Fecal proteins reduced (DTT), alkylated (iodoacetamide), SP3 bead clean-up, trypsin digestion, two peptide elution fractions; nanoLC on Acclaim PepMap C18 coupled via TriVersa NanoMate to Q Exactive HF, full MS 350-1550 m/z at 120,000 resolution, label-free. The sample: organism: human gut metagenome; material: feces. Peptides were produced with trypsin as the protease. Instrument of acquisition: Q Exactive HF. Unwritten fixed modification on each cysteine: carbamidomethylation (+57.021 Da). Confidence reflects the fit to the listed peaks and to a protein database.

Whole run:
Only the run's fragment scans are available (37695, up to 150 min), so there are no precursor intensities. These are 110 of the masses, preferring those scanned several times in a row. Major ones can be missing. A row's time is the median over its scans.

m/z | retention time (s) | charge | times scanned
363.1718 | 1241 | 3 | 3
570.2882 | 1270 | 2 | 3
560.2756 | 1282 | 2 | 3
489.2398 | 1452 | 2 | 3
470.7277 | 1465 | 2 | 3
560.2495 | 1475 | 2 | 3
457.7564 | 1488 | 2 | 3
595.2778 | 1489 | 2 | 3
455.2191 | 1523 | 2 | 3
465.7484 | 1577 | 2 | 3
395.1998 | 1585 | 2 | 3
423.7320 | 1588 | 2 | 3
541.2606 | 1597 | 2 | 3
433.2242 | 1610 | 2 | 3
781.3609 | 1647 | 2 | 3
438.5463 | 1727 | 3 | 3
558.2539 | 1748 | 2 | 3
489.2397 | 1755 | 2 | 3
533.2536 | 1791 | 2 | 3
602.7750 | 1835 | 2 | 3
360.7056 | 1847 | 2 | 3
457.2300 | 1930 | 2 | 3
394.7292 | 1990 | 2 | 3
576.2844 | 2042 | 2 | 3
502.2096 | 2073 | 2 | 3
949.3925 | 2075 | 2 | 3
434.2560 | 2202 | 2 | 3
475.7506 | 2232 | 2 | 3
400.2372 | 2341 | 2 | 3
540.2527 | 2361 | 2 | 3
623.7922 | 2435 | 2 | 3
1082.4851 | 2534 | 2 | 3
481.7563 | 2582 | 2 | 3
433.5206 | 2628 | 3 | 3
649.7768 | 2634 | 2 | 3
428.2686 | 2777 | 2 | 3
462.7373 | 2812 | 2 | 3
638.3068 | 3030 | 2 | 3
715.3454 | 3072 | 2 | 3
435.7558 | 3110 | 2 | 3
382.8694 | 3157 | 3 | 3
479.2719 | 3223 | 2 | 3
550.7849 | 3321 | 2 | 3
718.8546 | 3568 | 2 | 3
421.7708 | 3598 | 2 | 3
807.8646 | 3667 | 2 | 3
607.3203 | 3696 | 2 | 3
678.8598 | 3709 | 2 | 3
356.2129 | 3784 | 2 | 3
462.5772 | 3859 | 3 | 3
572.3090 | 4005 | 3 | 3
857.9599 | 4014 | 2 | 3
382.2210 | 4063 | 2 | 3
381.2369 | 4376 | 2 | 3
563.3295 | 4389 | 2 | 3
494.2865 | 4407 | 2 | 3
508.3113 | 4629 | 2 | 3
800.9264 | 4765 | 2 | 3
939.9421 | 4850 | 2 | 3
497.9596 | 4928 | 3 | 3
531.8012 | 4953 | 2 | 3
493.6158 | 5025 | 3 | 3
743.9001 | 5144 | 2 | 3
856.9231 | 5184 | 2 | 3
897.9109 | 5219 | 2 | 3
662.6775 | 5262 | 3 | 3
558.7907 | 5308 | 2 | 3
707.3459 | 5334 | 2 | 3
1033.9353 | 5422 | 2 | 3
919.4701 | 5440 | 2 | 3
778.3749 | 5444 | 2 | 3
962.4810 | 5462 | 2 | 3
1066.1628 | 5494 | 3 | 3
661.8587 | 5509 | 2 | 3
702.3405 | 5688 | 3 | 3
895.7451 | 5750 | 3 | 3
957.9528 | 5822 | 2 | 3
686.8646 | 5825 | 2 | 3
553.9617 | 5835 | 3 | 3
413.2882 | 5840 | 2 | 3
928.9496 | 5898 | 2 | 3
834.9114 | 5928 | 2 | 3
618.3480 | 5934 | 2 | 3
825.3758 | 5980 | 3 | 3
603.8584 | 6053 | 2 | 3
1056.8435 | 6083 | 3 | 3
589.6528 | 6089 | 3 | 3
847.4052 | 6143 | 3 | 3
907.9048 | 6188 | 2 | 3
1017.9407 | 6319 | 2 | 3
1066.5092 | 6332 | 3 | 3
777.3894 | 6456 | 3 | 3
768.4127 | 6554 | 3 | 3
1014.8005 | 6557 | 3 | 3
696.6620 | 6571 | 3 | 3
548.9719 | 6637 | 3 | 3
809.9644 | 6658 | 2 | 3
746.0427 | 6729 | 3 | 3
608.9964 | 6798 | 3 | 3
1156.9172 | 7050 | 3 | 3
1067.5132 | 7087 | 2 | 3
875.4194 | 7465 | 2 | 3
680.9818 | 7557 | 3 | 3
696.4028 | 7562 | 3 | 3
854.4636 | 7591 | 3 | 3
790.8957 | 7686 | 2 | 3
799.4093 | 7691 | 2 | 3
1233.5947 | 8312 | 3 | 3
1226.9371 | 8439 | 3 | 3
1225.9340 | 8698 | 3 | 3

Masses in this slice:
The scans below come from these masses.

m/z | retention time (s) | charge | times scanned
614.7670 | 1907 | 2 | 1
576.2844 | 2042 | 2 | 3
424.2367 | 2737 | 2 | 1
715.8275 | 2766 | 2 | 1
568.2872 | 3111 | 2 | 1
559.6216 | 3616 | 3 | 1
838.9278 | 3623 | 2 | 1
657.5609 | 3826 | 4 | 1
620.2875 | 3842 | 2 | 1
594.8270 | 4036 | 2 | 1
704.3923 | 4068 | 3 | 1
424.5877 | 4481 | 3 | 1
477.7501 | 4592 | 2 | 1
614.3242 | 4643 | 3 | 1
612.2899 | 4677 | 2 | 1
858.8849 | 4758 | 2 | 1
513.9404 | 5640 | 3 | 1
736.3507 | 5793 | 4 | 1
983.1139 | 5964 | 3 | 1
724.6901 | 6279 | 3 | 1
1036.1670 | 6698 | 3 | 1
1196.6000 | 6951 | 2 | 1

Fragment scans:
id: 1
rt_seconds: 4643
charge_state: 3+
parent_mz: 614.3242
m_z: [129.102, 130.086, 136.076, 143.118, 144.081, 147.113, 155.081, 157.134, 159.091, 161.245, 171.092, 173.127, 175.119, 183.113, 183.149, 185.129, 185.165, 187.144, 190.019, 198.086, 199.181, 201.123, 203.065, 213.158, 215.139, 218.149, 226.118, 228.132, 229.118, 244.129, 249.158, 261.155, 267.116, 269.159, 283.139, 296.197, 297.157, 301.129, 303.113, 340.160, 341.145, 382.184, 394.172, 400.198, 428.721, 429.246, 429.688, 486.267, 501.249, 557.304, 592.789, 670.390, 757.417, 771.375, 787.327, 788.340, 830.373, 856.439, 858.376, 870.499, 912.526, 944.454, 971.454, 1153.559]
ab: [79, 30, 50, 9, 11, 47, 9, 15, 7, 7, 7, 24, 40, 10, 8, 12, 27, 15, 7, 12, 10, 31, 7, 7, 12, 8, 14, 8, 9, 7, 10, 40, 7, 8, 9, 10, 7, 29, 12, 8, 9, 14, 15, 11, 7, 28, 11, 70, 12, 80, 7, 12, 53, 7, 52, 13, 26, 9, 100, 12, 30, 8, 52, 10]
Call: HYVTGNDALISLAGPANK
Est. probability: 0.99
Assignments:
b8 858.376
y6 557.304
y1-H2O 129.102
y5 486.267
y8 757.417
b7 787.327
b9 971.454
imm Y 136.076
y1 147.113
y2 261.155
int(VT) 201.123
y1-NH3 130.086
b2 301.129
y4 429.246
int(VT-CO) 173.127
b7^2 394.172
int(AL-CO) 157.134
int(AGP) 226.118
b3-H2O 382.184
y9 870.499
b4 501.249
int(AL) 185.129
y7 670.390
b8^2 429.688
b3 400.198
int(VT-H2O) 183.113
b11-H2O 1153.559
int(GP) 155.081
int(PAN) 283.139
int(GPAN) 340.160
y2-NH3 244.129
int(AGPA) 297.157

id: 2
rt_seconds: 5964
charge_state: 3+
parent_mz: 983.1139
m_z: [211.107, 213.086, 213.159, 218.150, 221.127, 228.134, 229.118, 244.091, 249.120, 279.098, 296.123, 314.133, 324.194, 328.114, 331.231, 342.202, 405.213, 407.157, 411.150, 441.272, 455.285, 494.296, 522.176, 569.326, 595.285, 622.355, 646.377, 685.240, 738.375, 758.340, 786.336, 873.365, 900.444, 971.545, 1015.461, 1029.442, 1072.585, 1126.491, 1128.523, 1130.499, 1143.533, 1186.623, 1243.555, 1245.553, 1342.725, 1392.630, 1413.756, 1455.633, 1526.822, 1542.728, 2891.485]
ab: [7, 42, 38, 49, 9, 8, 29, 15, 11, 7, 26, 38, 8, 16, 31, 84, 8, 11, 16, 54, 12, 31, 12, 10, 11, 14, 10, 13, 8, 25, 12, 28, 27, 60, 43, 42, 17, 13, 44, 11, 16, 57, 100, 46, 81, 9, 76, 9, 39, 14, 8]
Call: LNEEYHSGVVDPDTFTQDYDQYIAK
Est. probability: 0.99
Assignments:
b11 1243.555
y2 218.150
b10 1128.523
y8 1015.461
int(PDT) 314.133
y4 494.296
y3 331.231
b7 873.365
y7 900.444
int(PDT-H2O) 296.123
a6 758.340
int(DPD) 328.114
y9 1143.533
y5 622.355
y9-NH3 1126.491
b6 786.336
int(QDY) 407.157
b13 1455.633
b2 228.134
int(QYI) 405.213
b2-NH3 211.107
Probable co-eluting peptide: LVEVIAGVNTPVETVDAIK (2+), giving b2 213.159, b3 342.202, b4 441.272, y6 646.377, y10 1072.585, y11 1186.623, y13 1342.725, y14 1413.756

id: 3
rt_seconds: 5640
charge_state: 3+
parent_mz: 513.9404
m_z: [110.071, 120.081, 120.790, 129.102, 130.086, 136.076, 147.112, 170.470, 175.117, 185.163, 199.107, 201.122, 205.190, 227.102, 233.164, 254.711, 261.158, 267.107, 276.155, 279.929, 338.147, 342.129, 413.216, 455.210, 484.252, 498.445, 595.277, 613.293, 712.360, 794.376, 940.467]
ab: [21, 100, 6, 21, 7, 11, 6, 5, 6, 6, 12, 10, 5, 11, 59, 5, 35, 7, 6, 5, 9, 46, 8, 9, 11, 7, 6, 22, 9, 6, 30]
Call: FLLPEDIVEAHEK
Est. probability: 0.99
Assignments:
imm F 120.081
a2 233.164
int(PED) 342.129
b2 261.158
y8 940.467
y5 613.293
y1-H2O 129.102
imm H 110.071
int(PE-CO) 199.107
y4 484.252
int(PE) 227.102
int(EAH) 338.147
int(LPED) 455.210
y6 712.360
y3 413.216
int(HE) 267.107
y1-NH3 130.086
y2 276.155
y1 147.112
y5-H2O 595.277

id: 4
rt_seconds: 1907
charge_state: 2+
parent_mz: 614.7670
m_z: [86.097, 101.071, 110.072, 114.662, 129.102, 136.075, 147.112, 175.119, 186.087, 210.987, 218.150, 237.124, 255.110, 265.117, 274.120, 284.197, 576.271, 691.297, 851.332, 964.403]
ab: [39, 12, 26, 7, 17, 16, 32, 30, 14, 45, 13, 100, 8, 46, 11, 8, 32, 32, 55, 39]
Call: TYLCDGGTGER
Est. probability: 0.98
Assignments:
a2 237.124
y8 851.332
b2 265.117
imm L/I 86.097
y9 964.403
y6 576.271
y7 691.297
y1 175.119
imm Y 136.075
int(LC) 274.120

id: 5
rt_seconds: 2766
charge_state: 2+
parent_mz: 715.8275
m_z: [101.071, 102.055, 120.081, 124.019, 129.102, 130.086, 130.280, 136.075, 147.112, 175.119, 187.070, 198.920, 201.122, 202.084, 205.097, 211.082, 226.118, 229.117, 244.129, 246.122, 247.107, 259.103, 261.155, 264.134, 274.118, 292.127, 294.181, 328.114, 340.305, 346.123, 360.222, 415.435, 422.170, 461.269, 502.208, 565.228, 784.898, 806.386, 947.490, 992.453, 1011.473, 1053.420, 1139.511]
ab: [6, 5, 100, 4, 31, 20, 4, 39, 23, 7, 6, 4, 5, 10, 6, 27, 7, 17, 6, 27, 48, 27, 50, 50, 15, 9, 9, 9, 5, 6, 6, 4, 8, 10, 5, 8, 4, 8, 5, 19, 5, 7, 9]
Call: QYFGETDETVNK
Est. probability: 0.99
Assignments:
imm F 120.081
a2 264.134
y2 261.155
imm Y 136.075
y1-H2O 129.102
y1 147.112
y1-NH3 130.086
y9 992.453
b2-H2O 274.118
y4 461.269
y10 1139.511
b2 292.127
int(ETD-H2O) 328.114
y7 806.386
b3-NH3 422.170
b9-H2O 1053.420
int(GE) 187.070
a1 101.071
int(ETD) 346.123
int(FG) 205.097
y2-NH3 244.129
y3 360.222
int(TV) 201.122
imm E 102.055

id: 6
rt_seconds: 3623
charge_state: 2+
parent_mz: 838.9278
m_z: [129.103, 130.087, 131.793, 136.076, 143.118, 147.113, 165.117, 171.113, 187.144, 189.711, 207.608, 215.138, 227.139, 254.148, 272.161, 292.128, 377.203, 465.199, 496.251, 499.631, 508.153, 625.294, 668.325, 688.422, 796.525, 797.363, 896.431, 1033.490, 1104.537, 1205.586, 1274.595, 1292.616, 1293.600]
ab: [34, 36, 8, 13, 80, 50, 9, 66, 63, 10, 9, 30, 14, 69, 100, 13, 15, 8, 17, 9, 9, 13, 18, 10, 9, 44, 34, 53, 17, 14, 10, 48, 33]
Call: GITISTAHVEYQTEK
Est. probability: 0.99
Assignments:
b3 272.161
a2 143.118
b3-H2O 254.148
b2 171.113
int(IT-CO) 187.144
y8 1033.490
y1 147.113
y11 1292.616
y6 797.363
y1-NH3 130.087
y1-H2O 129.103
y7 896.431
int(IT) 215.138
y5 668.325
y9 1104.537
y3 377.203
y10 1205.586
int(YQ) 292.128
imm Y 136.076
y11-H2O 1274.595

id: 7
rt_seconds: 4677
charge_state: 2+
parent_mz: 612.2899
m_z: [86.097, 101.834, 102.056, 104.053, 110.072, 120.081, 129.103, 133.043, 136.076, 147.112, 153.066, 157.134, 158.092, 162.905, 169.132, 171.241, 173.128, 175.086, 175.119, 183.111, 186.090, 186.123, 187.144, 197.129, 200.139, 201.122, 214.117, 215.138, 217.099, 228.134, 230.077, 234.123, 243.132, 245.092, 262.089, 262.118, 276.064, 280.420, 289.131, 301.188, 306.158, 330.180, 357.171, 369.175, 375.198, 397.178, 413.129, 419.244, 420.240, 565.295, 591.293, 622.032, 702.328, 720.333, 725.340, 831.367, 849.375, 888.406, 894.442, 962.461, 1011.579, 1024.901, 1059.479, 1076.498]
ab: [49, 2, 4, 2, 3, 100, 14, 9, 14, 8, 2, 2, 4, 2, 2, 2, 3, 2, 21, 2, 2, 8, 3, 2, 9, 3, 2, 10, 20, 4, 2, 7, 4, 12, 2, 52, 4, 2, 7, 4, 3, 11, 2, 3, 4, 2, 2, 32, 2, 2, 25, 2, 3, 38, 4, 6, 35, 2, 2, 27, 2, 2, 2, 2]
Call: FNLEEGDIMR
Est. probability: 0.99
Assignments:
imm F 120.081
b2 262.118
imm L/I 86.097
y6 720.333
y7 849.375
y3 419.244
y8 962.461
y5 591.293
y1 175.119
b2-NH3 245.092
int(LE-CO) 215.138
int(NL-CO) 200.139
a2 234.123
y2-NH3 289.131
y7-H2O 831.367
y1-NH3 158.092
imm E 102.056
int(NL) 228.134
int(LE) 243.132
b3 375.198
y6-H2O 702.328
y2 306.158
y9 1076.498
y9-NH3 1059.479
imm M 104.053

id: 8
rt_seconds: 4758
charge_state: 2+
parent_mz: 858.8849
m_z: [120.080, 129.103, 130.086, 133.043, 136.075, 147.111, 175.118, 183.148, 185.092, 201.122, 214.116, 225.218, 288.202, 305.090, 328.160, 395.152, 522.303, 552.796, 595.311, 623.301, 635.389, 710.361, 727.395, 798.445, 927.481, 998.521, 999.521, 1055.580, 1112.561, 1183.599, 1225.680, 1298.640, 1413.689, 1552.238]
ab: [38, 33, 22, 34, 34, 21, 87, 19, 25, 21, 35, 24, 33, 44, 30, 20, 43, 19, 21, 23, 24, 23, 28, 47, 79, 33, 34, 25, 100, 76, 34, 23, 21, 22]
Call: SGCNDANAEYIAYLR
Est. probability: 0.99
Assignments:
y9 1112.561
y1 175.118
y7 927.481
y10 1183.599
y6 798.445
b3 305.090
y4 522.303
imm Y 136.075
y8 13C 999.521
imm C(cam) 133.043
y8 998.521
y2 288.202
y5 635.389
y11 1298.640

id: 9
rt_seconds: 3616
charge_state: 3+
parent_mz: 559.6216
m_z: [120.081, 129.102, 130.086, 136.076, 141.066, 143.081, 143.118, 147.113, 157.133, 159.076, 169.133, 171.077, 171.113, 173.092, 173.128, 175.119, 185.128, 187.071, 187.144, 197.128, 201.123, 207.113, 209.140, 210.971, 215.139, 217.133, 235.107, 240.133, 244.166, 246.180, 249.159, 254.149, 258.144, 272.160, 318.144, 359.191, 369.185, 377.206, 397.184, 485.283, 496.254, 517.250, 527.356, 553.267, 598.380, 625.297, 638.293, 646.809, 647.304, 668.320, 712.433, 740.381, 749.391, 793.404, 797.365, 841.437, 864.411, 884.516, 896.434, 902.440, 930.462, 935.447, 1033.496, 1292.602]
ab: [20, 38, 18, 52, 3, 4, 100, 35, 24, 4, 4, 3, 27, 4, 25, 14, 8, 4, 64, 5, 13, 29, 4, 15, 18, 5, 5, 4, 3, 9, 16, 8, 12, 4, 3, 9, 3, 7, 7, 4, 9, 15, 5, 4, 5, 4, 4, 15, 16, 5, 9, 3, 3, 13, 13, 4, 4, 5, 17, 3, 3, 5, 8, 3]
Same neutral mass as scan 6, in a different charge state and at about the same time. The peaks in common include that scan's b3, y1, y3, y5, y6, y7, y8 and y11.
Call: GITISTAHVEYQTEK
Est. probability: 0.99
Assignments:
a2 143.118
int(IT-CO) 187.144
imm Y 136.076
y1-H2O 129.102
y1 147.113
b2 171.113
int(IS-CO) 173.128
y1-NH3 130.086
int(IT) 215.139
y7 896.434
y11^2 646.809
y8^2 517.250
y6 797.365
int(IS) 201.123
y2-H2O 258.144
y3-H2O 359.191
y8 1033.496
b3-H2O 254.149
int(STAH) 397.184
y3 377.206
y5 668.320
int(IT-H2O) 197.128
b3 272.160
y11-NH3^2 638.293
int(TA) 173.092
y11 1292.602
a3 244.166

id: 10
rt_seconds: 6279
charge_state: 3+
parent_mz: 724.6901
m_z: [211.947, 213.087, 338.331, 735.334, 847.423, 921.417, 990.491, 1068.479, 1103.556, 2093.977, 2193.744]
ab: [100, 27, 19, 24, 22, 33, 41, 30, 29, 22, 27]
Call: KEGYEQIAAIFTETADQEK picked at isotope +1
Est. probability: 0.90
Assignments:
b9 990.491
y8 921.417
y9 1068.479
b10 1103.556
b6 735.334
y15^2 847.423

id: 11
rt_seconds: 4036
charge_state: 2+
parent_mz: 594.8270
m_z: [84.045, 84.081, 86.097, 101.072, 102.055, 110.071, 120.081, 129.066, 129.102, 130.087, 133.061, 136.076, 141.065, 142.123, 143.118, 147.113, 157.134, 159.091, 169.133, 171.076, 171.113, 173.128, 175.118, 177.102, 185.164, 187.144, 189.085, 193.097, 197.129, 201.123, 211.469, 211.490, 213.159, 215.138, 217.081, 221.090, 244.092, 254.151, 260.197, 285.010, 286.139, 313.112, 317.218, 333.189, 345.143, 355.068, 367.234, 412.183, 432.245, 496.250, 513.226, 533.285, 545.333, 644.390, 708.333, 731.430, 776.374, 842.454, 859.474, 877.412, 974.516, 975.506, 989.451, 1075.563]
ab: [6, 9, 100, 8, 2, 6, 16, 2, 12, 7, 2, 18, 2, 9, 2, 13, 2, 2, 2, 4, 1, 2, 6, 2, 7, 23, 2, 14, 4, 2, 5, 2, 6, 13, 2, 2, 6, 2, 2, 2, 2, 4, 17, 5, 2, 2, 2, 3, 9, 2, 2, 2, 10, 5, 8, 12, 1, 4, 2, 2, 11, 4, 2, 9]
Call: ITDQSVIDGLK
Est. probability: 0.99
Assignments:
imm L/I 86.097
a2 187.144
y3 317.218
b2 215.138
y1 147.113
y7 731.430
y1-H2O 129.102
y9 974.516
y5 545.333
y4 432.245
y10 1075.563
imm K-NH3 84.081
imm Q 101.072
int(VI-CO) 185.164
y1-NH3 130.087
int(VI) 213.159
int(DQ) 244.092
imm Q-NH3 84.045
y6 644.390
y8-NH3 842.454
b2-H2O 197.129
int(TD) 217.081
int(TD-CO) 189.085
int(IDG) 286.139
y2 260.197
int(TDQ) 345.143
int(GL-CO) 143.118
int(GL) 171.113

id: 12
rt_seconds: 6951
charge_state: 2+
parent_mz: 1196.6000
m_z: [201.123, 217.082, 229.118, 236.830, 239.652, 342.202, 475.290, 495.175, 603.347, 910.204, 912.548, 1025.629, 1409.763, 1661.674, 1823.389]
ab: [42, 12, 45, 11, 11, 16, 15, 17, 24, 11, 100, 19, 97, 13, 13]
Call: DLLSEYDFPGDDLPVIQGSALK
Est. probability: 0.90
Assignments:
y9 912.548
y14 1409.763
b2 229.118
a2 201.123
y6 603.347
y10 1025.629
int(SEYD) 495.175
b3 342.202
y5 475.290
int(SE) 217.082

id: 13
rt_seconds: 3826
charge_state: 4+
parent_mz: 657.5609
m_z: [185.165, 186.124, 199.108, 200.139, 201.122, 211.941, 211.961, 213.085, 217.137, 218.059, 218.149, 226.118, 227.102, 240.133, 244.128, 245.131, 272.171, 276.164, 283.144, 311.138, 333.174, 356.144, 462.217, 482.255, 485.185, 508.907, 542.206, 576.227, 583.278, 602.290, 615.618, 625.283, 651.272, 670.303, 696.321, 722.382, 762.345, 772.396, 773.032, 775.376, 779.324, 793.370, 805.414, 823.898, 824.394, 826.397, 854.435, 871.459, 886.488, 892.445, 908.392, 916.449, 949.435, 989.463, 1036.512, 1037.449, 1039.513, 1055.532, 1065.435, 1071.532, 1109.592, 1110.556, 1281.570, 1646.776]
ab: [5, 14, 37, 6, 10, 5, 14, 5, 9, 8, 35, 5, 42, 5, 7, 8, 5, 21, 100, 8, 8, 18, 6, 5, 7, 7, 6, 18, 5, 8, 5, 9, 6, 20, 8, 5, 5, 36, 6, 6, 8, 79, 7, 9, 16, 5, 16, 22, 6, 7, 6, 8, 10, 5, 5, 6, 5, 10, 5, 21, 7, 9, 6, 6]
Call: FYPEEEGKPVGIDKEDPAYEDAK picked at isotope +1
Est. probability: 0.99
Assignments:
a2 283.144
y7 793.370
y2 218.149
int(PEEEGK) 670.303
int(PEE) 356.144
int(PAYED) 576.227
y15^2 13C 824.394
y2-NH3 201.122
y15^2 823.898
y5 625.283
y3 333.174
y6 696.321
y17^2 916.449
b2 311.138
int(PEEE) 485.185
y14^2 775.376
y9 1037.449
y8 908.392
y4 462.217
int(PEEEG) 542.206
y15 1646.776
y2-H2O 200.139
y19-H2O^2 1036.512
y10^2 583.278

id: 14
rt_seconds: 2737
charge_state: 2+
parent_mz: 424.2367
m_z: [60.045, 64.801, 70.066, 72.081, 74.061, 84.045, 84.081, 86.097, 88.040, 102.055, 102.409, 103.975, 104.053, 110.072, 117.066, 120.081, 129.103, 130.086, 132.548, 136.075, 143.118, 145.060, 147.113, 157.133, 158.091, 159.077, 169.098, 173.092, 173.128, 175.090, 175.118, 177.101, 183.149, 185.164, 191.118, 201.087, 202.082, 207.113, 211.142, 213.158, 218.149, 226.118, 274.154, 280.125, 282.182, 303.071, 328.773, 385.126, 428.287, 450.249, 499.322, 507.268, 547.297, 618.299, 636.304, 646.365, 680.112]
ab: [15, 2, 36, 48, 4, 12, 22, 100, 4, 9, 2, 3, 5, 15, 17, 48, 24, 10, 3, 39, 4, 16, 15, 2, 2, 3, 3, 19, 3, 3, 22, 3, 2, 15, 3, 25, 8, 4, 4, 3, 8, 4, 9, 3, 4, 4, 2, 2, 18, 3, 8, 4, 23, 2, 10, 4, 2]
Call: SGGFAPLAK
Est. probability: 0.99
Assignments:
imm L/I 86.097
imm F 120.081
imm P 70.066
y1-H2O 129.103
imm K-NH3 84.081
y4 428.287
a2 117.066
b2 145.060
y1 147.113
a1 60.045
y1-NH3 130.086
y2 218.149
y5 499.322
b3 202.082
int(PL) 211.142
int(APL) 282.182
int(AP) 169.098
int(PL-CO) 183.149

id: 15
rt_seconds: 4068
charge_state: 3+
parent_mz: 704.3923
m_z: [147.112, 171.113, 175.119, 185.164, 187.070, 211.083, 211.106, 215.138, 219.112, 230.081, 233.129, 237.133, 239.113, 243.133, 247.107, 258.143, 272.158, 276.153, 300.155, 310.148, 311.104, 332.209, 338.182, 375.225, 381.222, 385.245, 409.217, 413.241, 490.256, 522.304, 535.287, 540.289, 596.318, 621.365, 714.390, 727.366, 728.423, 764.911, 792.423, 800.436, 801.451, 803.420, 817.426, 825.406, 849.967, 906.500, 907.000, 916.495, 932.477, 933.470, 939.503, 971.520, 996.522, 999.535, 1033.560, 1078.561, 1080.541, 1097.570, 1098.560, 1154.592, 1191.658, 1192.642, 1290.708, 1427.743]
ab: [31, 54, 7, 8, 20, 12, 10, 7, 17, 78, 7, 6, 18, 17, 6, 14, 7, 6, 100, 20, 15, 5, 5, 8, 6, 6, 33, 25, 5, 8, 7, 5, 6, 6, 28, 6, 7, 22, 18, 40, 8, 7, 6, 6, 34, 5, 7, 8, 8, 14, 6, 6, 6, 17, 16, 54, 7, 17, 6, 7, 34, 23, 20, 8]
Call: LGELVATHVIPRPHTDVEK
Est. probability: 0.99
Assignments:
b3 300.155
b2 171.113
y9 1078.561
y14^2 800.436
y10 1191.658
y15^2 849.967
int(VATH) 409.217
y1 147.112
y12^2 714.390
b4 413.241
y13^2 764.911
int(GE) 187.070
int(ATH) 310.148
y11 1290.708
int(TH) 239.113
int(EL) 243.133
y18^2 999.535
y2-H2O 258.143
y3 375.225
int(EL-CO) 215.138
y16^2 13C 907.000
a3 272.158
y7 825.406
int(HV) 237.133
y2 276.153
a4 385.245
y10^2 596.318
y4 490.256
int(THV) 338.182
y16^2 906.500
Probable co-eluting peptide: YM[+15.9949]TGFGTVAAM[+15.9949]VK (2+), giving b2 311.104, y5 535.287, y8 792.423, y10 996.522, y11 1097.570

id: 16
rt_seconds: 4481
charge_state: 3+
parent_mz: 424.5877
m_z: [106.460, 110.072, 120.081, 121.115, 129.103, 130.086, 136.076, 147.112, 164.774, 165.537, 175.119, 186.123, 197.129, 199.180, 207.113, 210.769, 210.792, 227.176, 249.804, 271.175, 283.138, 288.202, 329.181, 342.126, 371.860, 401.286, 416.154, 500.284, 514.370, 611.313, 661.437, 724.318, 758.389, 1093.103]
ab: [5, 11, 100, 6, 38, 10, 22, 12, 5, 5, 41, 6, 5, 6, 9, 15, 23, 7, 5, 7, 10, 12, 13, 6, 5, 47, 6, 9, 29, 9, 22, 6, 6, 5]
Call: KAEPGQFIILR
Est. probability: 0.99
Assignments:
imm F 120.081
y3 401.286
y1 175.119
y4 514.370
y5 661.437
b3 329.181
y2 288.202
int(PGQ) 283.138
b6 611.313
y2-NH3 271.175
int(II) 227.176
int(II-CO) 199.180
b7 758.389

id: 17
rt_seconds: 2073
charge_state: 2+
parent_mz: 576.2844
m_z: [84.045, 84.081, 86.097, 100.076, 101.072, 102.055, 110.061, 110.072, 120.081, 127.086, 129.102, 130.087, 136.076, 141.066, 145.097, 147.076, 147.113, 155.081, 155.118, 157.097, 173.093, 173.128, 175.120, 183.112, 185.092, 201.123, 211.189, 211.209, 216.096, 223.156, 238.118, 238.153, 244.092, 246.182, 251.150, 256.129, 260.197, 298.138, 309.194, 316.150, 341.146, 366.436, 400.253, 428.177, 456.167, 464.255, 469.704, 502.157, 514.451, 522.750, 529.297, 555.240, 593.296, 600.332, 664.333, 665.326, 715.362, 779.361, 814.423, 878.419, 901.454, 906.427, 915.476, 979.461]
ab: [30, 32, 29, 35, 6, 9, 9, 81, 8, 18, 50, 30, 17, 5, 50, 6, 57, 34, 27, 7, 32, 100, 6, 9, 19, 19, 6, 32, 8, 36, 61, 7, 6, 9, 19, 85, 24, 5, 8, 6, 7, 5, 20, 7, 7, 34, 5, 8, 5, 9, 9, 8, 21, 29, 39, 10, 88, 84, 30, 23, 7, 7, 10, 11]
Call: ATTVDAEGM[+15.9949]IK
Est. probability: 0.99
Assignments:
y7-CH4SO 715.362
b3-H2O 256.129
y7 779.361
y1 147.113
y1-H2O 129.102
a2 145.097
y6 664.333
y4 464.255
b2-H2O 155.081
b2 173.093
imm K-NH3 84.081
y1-NH3 130.087
imm E-H2O 84.045
imm L/I 86.097
y6-CH4SO 600.332
y2 260.197
y5 593.296
y4-CH4SO 400.253
y9-CH4SO 915.476
imm E 102.055
y5-CH4SO 529.297
int(TVD) 316.150
int(TVD-H2O) 298.138

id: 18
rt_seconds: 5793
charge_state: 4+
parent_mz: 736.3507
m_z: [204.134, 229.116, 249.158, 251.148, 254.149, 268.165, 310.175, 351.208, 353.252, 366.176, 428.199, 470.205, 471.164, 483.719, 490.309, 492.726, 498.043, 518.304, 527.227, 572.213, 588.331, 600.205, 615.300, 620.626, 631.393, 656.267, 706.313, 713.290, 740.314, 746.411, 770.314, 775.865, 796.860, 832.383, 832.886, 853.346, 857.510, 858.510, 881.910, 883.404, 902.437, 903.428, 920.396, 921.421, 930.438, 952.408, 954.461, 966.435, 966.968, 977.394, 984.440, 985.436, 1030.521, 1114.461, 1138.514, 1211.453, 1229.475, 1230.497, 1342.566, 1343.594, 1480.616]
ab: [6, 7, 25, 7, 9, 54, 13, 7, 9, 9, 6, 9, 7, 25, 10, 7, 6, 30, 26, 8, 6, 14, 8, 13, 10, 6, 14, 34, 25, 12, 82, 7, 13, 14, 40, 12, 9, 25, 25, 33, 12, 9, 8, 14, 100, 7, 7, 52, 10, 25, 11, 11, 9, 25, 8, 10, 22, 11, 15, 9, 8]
Call: AM[+15.9949]HDELGITVPVALHLDHGTYEGCYK
Est. probability: 0.99
Assignments:
y16^2 930.438
b7 770.314
int(PVA) 268.165
b9-H2O 966.435
b6 713.290
b8 883.404
int(PVALH) 518.304
y4 527.227
b9-H2O^2 483.719
y15^2 881.910
y12^2 740.314
y8 977.394
y9 1114.461
y10 1229.475
y11 1342.566
y14^2 832.383
b5 600.205
y16-H2O^2 921.421
b7-CH4SO 706.313
y2 310.175
y13^2 796.860
y16^3 620.626
b9 13C 985.436
b9 984.440
int(PVALHL) 631.393
int(HLD) 366.176
y3 470.205
a5 572.213
b4 471.164
b9^2 492.726
int(LD) 229.116
int(LH) 251.148
y5 656.267

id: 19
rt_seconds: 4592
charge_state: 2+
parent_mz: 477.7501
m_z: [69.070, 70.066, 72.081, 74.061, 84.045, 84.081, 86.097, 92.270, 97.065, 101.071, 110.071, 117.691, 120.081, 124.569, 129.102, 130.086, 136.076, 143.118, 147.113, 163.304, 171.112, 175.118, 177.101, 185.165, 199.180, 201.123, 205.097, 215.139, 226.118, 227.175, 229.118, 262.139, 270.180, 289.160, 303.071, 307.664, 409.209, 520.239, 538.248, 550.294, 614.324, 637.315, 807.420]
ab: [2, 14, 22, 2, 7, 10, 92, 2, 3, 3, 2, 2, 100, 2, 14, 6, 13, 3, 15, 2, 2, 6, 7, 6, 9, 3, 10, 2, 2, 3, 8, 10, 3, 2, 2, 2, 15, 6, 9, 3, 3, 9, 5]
Call: FGIVEFDK
Est. probability: 0.99
Assignments:
imm F 120.081
imm L/I 86.097
imm V 72.081
y1 147.113
y3 409.209
y1-H2O 129.102
b2 205.097
y2 262.139
imm K-NH3 84.081
y4 538.248
y5 637.315
int(VE) 229.118
imm E-H2O 84.045
a2 177.101
y1-NH3 130.086
y4-H2O 520.239
y7 807.420
int(VE-CO) 201.123
int(GI-CO) 143.118
int(GIV) 270.180
int(GI) 171.112

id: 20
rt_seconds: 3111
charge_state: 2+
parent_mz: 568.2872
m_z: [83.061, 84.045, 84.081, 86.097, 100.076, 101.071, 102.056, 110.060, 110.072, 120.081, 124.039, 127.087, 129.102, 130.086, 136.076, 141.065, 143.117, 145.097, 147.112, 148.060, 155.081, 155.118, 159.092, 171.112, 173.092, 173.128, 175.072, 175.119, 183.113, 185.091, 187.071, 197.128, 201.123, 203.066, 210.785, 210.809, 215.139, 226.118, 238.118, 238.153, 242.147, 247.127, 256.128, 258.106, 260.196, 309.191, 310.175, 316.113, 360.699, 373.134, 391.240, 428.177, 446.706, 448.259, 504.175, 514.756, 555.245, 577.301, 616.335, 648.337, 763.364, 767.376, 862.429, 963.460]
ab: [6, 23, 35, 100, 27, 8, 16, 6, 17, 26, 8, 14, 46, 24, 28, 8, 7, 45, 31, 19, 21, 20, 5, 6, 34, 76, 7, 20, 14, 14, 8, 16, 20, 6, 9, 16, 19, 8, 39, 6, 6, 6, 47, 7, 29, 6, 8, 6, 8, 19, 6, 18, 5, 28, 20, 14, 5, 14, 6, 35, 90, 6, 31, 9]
Compared with scan 17, the neutral mass is about 15.99 Da lighter. Shared peaks include that scan's b2, y1 and y2. Moved by the same mass: scan 17's y4 to 448.259, y5 to 577.301, y6 to 648.337, y7 to 763.364.
Call: ATTVDAEGMIK
Est. probability: 0.99
Assignments:
imm L/I 86.097
y7 763.364
int(TV-CO) 173.128
b3-H2O 256.128
y1-H2O 129.102
a2 145.097
y6 648.337
imm K-NH3 84.081
b2 173.092
y8 862.429
y1 147.112
y2 260.196
y4 448.259
y1-NH3 130.086
imm E-H2O 84.045
b2-H2O 155.081
int(TV) 201.123
int(DAEG) 373.134
imm E 102.056
int(TV-H2O) 183.113
y5 577.301
int(DA) 187.071
int(AEG) 258.106
y3 391.240
int(DAE) 316.113

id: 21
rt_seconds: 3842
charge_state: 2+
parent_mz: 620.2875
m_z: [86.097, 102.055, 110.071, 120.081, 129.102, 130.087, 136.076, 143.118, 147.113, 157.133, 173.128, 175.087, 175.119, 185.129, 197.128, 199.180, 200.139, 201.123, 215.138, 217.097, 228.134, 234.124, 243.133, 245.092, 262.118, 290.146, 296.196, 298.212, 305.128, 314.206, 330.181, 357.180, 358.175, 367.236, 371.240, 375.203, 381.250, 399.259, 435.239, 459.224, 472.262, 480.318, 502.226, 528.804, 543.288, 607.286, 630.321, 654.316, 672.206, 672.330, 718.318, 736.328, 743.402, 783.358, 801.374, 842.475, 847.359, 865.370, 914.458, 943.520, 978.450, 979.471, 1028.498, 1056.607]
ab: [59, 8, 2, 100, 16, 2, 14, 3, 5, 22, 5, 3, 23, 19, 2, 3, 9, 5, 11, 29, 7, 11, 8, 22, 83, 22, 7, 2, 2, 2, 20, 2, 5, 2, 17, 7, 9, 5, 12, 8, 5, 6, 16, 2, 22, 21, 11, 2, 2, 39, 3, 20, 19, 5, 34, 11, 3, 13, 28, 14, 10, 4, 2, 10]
Compared with scan 7, the neutral mass is about 16.00 Da heavier. The peaks in common include that scan's b2, b3 and y1. Shifted by that mass: that scan's y3 to 435.239, y5 to 607.286, y6 to 736.328, y7 to 865.370, y8 to 978.450.
Call: FNLEEGDIM[+15.9949]R
Est. probability: 0.99
Assignments:
imm F 120.081
b2 262.118
imm L/I 86.097
y6-CH4SO 672.330
y7-CH4SO 801.374
y8-CH4SO 914.458
y1 175.119
b2-NH3 245.092
y5-CH4SO 543.288
y5 607.286
y6 736.328
y3-CH4SO 371.240
y7 865.370
y3 435.239
a2 234.124
int(LE-CO) 215.138
y8 978.450
int(NL-CO) 200.139
imm E 102.055
int(LE) 243.133
b3 375.203
int(NL) 228.134
b3-NH3 358.175
y6-H2O 718.318
y7-H2O 847.359
y9-CH4SO 1028.498
y2-NH3 305.128
Probable co-eluting peptide: AILTVLKPDDR (2+), giving b2 185.129, y2 290.146, b3 298.212, b4 399.259, y4 502.226, y5 630.321, y6 743.402, y7 842.475, y8 943.520, y9 1056.607

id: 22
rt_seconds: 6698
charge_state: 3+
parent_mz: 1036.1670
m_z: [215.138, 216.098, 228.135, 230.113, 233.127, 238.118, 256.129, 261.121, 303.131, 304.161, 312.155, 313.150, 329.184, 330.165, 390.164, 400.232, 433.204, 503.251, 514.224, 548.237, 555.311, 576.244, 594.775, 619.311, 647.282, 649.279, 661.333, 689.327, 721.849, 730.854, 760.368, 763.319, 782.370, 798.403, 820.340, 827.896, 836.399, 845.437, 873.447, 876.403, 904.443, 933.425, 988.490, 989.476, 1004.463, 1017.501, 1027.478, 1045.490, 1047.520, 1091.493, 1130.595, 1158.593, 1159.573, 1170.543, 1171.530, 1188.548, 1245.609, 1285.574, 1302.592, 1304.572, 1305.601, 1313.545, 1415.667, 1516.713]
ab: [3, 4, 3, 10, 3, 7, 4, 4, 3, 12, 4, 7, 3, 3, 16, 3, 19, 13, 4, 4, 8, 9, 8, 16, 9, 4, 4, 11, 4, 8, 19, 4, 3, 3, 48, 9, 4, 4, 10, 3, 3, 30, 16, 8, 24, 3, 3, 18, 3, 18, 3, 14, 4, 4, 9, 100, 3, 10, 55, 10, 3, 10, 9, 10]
Call: LPYEWALDGISNTQTINPSALGNTDEER picked at isotope +2
Est. probability: 0.99
Assignments:
y11 1188.548
y12 1302.592
y7 820.340
y8 933.425
y9 1004.463
b6 760.368
y3 433.204
b9 1045.490
y10 1091.493
int(PYE) 390.164
b8 988.490
b10 1158.593
b4 503.251
y2 304.161
b5 689.327
y12-NH3 1285.574
b7 873.447
int(TQ) 230.113
y14 1516.713
y11-NH3 1171.530
int(PYEWA) 647.282
y13 1415.667
int(PYEW) 576.244
y11^2 594.775
int(PSA-H2O) 238.118
a5 661.333
int(PY) 261.121
y5 649.279
y4 548.237
y6 763.319
y11-H2O 1170.543
int(NT) 216.098
int(PSA) 256.129
int(PY-CO) 233.127
b9-H2O 1027.478
a9 1017.501
int(IN) 228.135
int(TI) 215.138
int(SNT) 303.131
b11 1245.609
int(TIN) 329.184

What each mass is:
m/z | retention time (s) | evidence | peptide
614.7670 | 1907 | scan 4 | TYLCDGGTGER
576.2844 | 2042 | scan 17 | ATTVDAEGM[+15.9949]IK
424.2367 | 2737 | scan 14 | SGGFAPLAK
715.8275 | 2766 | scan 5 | QYFGETDETVNK
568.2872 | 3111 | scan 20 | ATTVDAEGMIK
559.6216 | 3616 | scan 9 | GITISTAHVEYQTEK
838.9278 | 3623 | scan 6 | GITISTAHVEYQTEK
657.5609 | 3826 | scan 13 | FYPEEEGKPVGIDKEDPAYEDAK picked at isotope +1
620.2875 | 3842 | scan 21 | FNLEEGDIM[+15.9949]R
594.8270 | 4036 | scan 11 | ITDQSVIDGLK
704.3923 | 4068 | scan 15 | LGELVATHVIPRPHTDVEK
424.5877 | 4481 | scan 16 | KAEPGQFIILR
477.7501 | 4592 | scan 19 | FGIVEFDK
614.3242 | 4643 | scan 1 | HYVTGNDALISLAGPANK
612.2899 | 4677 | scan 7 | FNLEEGDIMR
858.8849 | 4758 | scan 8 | SGCNDANAEYIAYLR
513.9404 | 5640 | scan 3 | FLLPEDIVEAHEK
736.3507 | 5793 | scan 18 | AM[+15.9949]HDELGITVPVALHLDHGTYEGCYK
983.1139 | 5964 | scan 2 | LNEEYHSGVVDPDTFTQDYDQYIAK
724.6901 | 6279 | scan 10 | KEGYEQIAAIFTETADQEK picked at isotope +1
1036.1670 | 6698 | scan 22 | LPYEWALDGISNTQTINPSALGNTDEER picked at isotope +2
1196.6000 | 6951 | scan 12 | DLLSEYDFPGDDLPVIQGSALK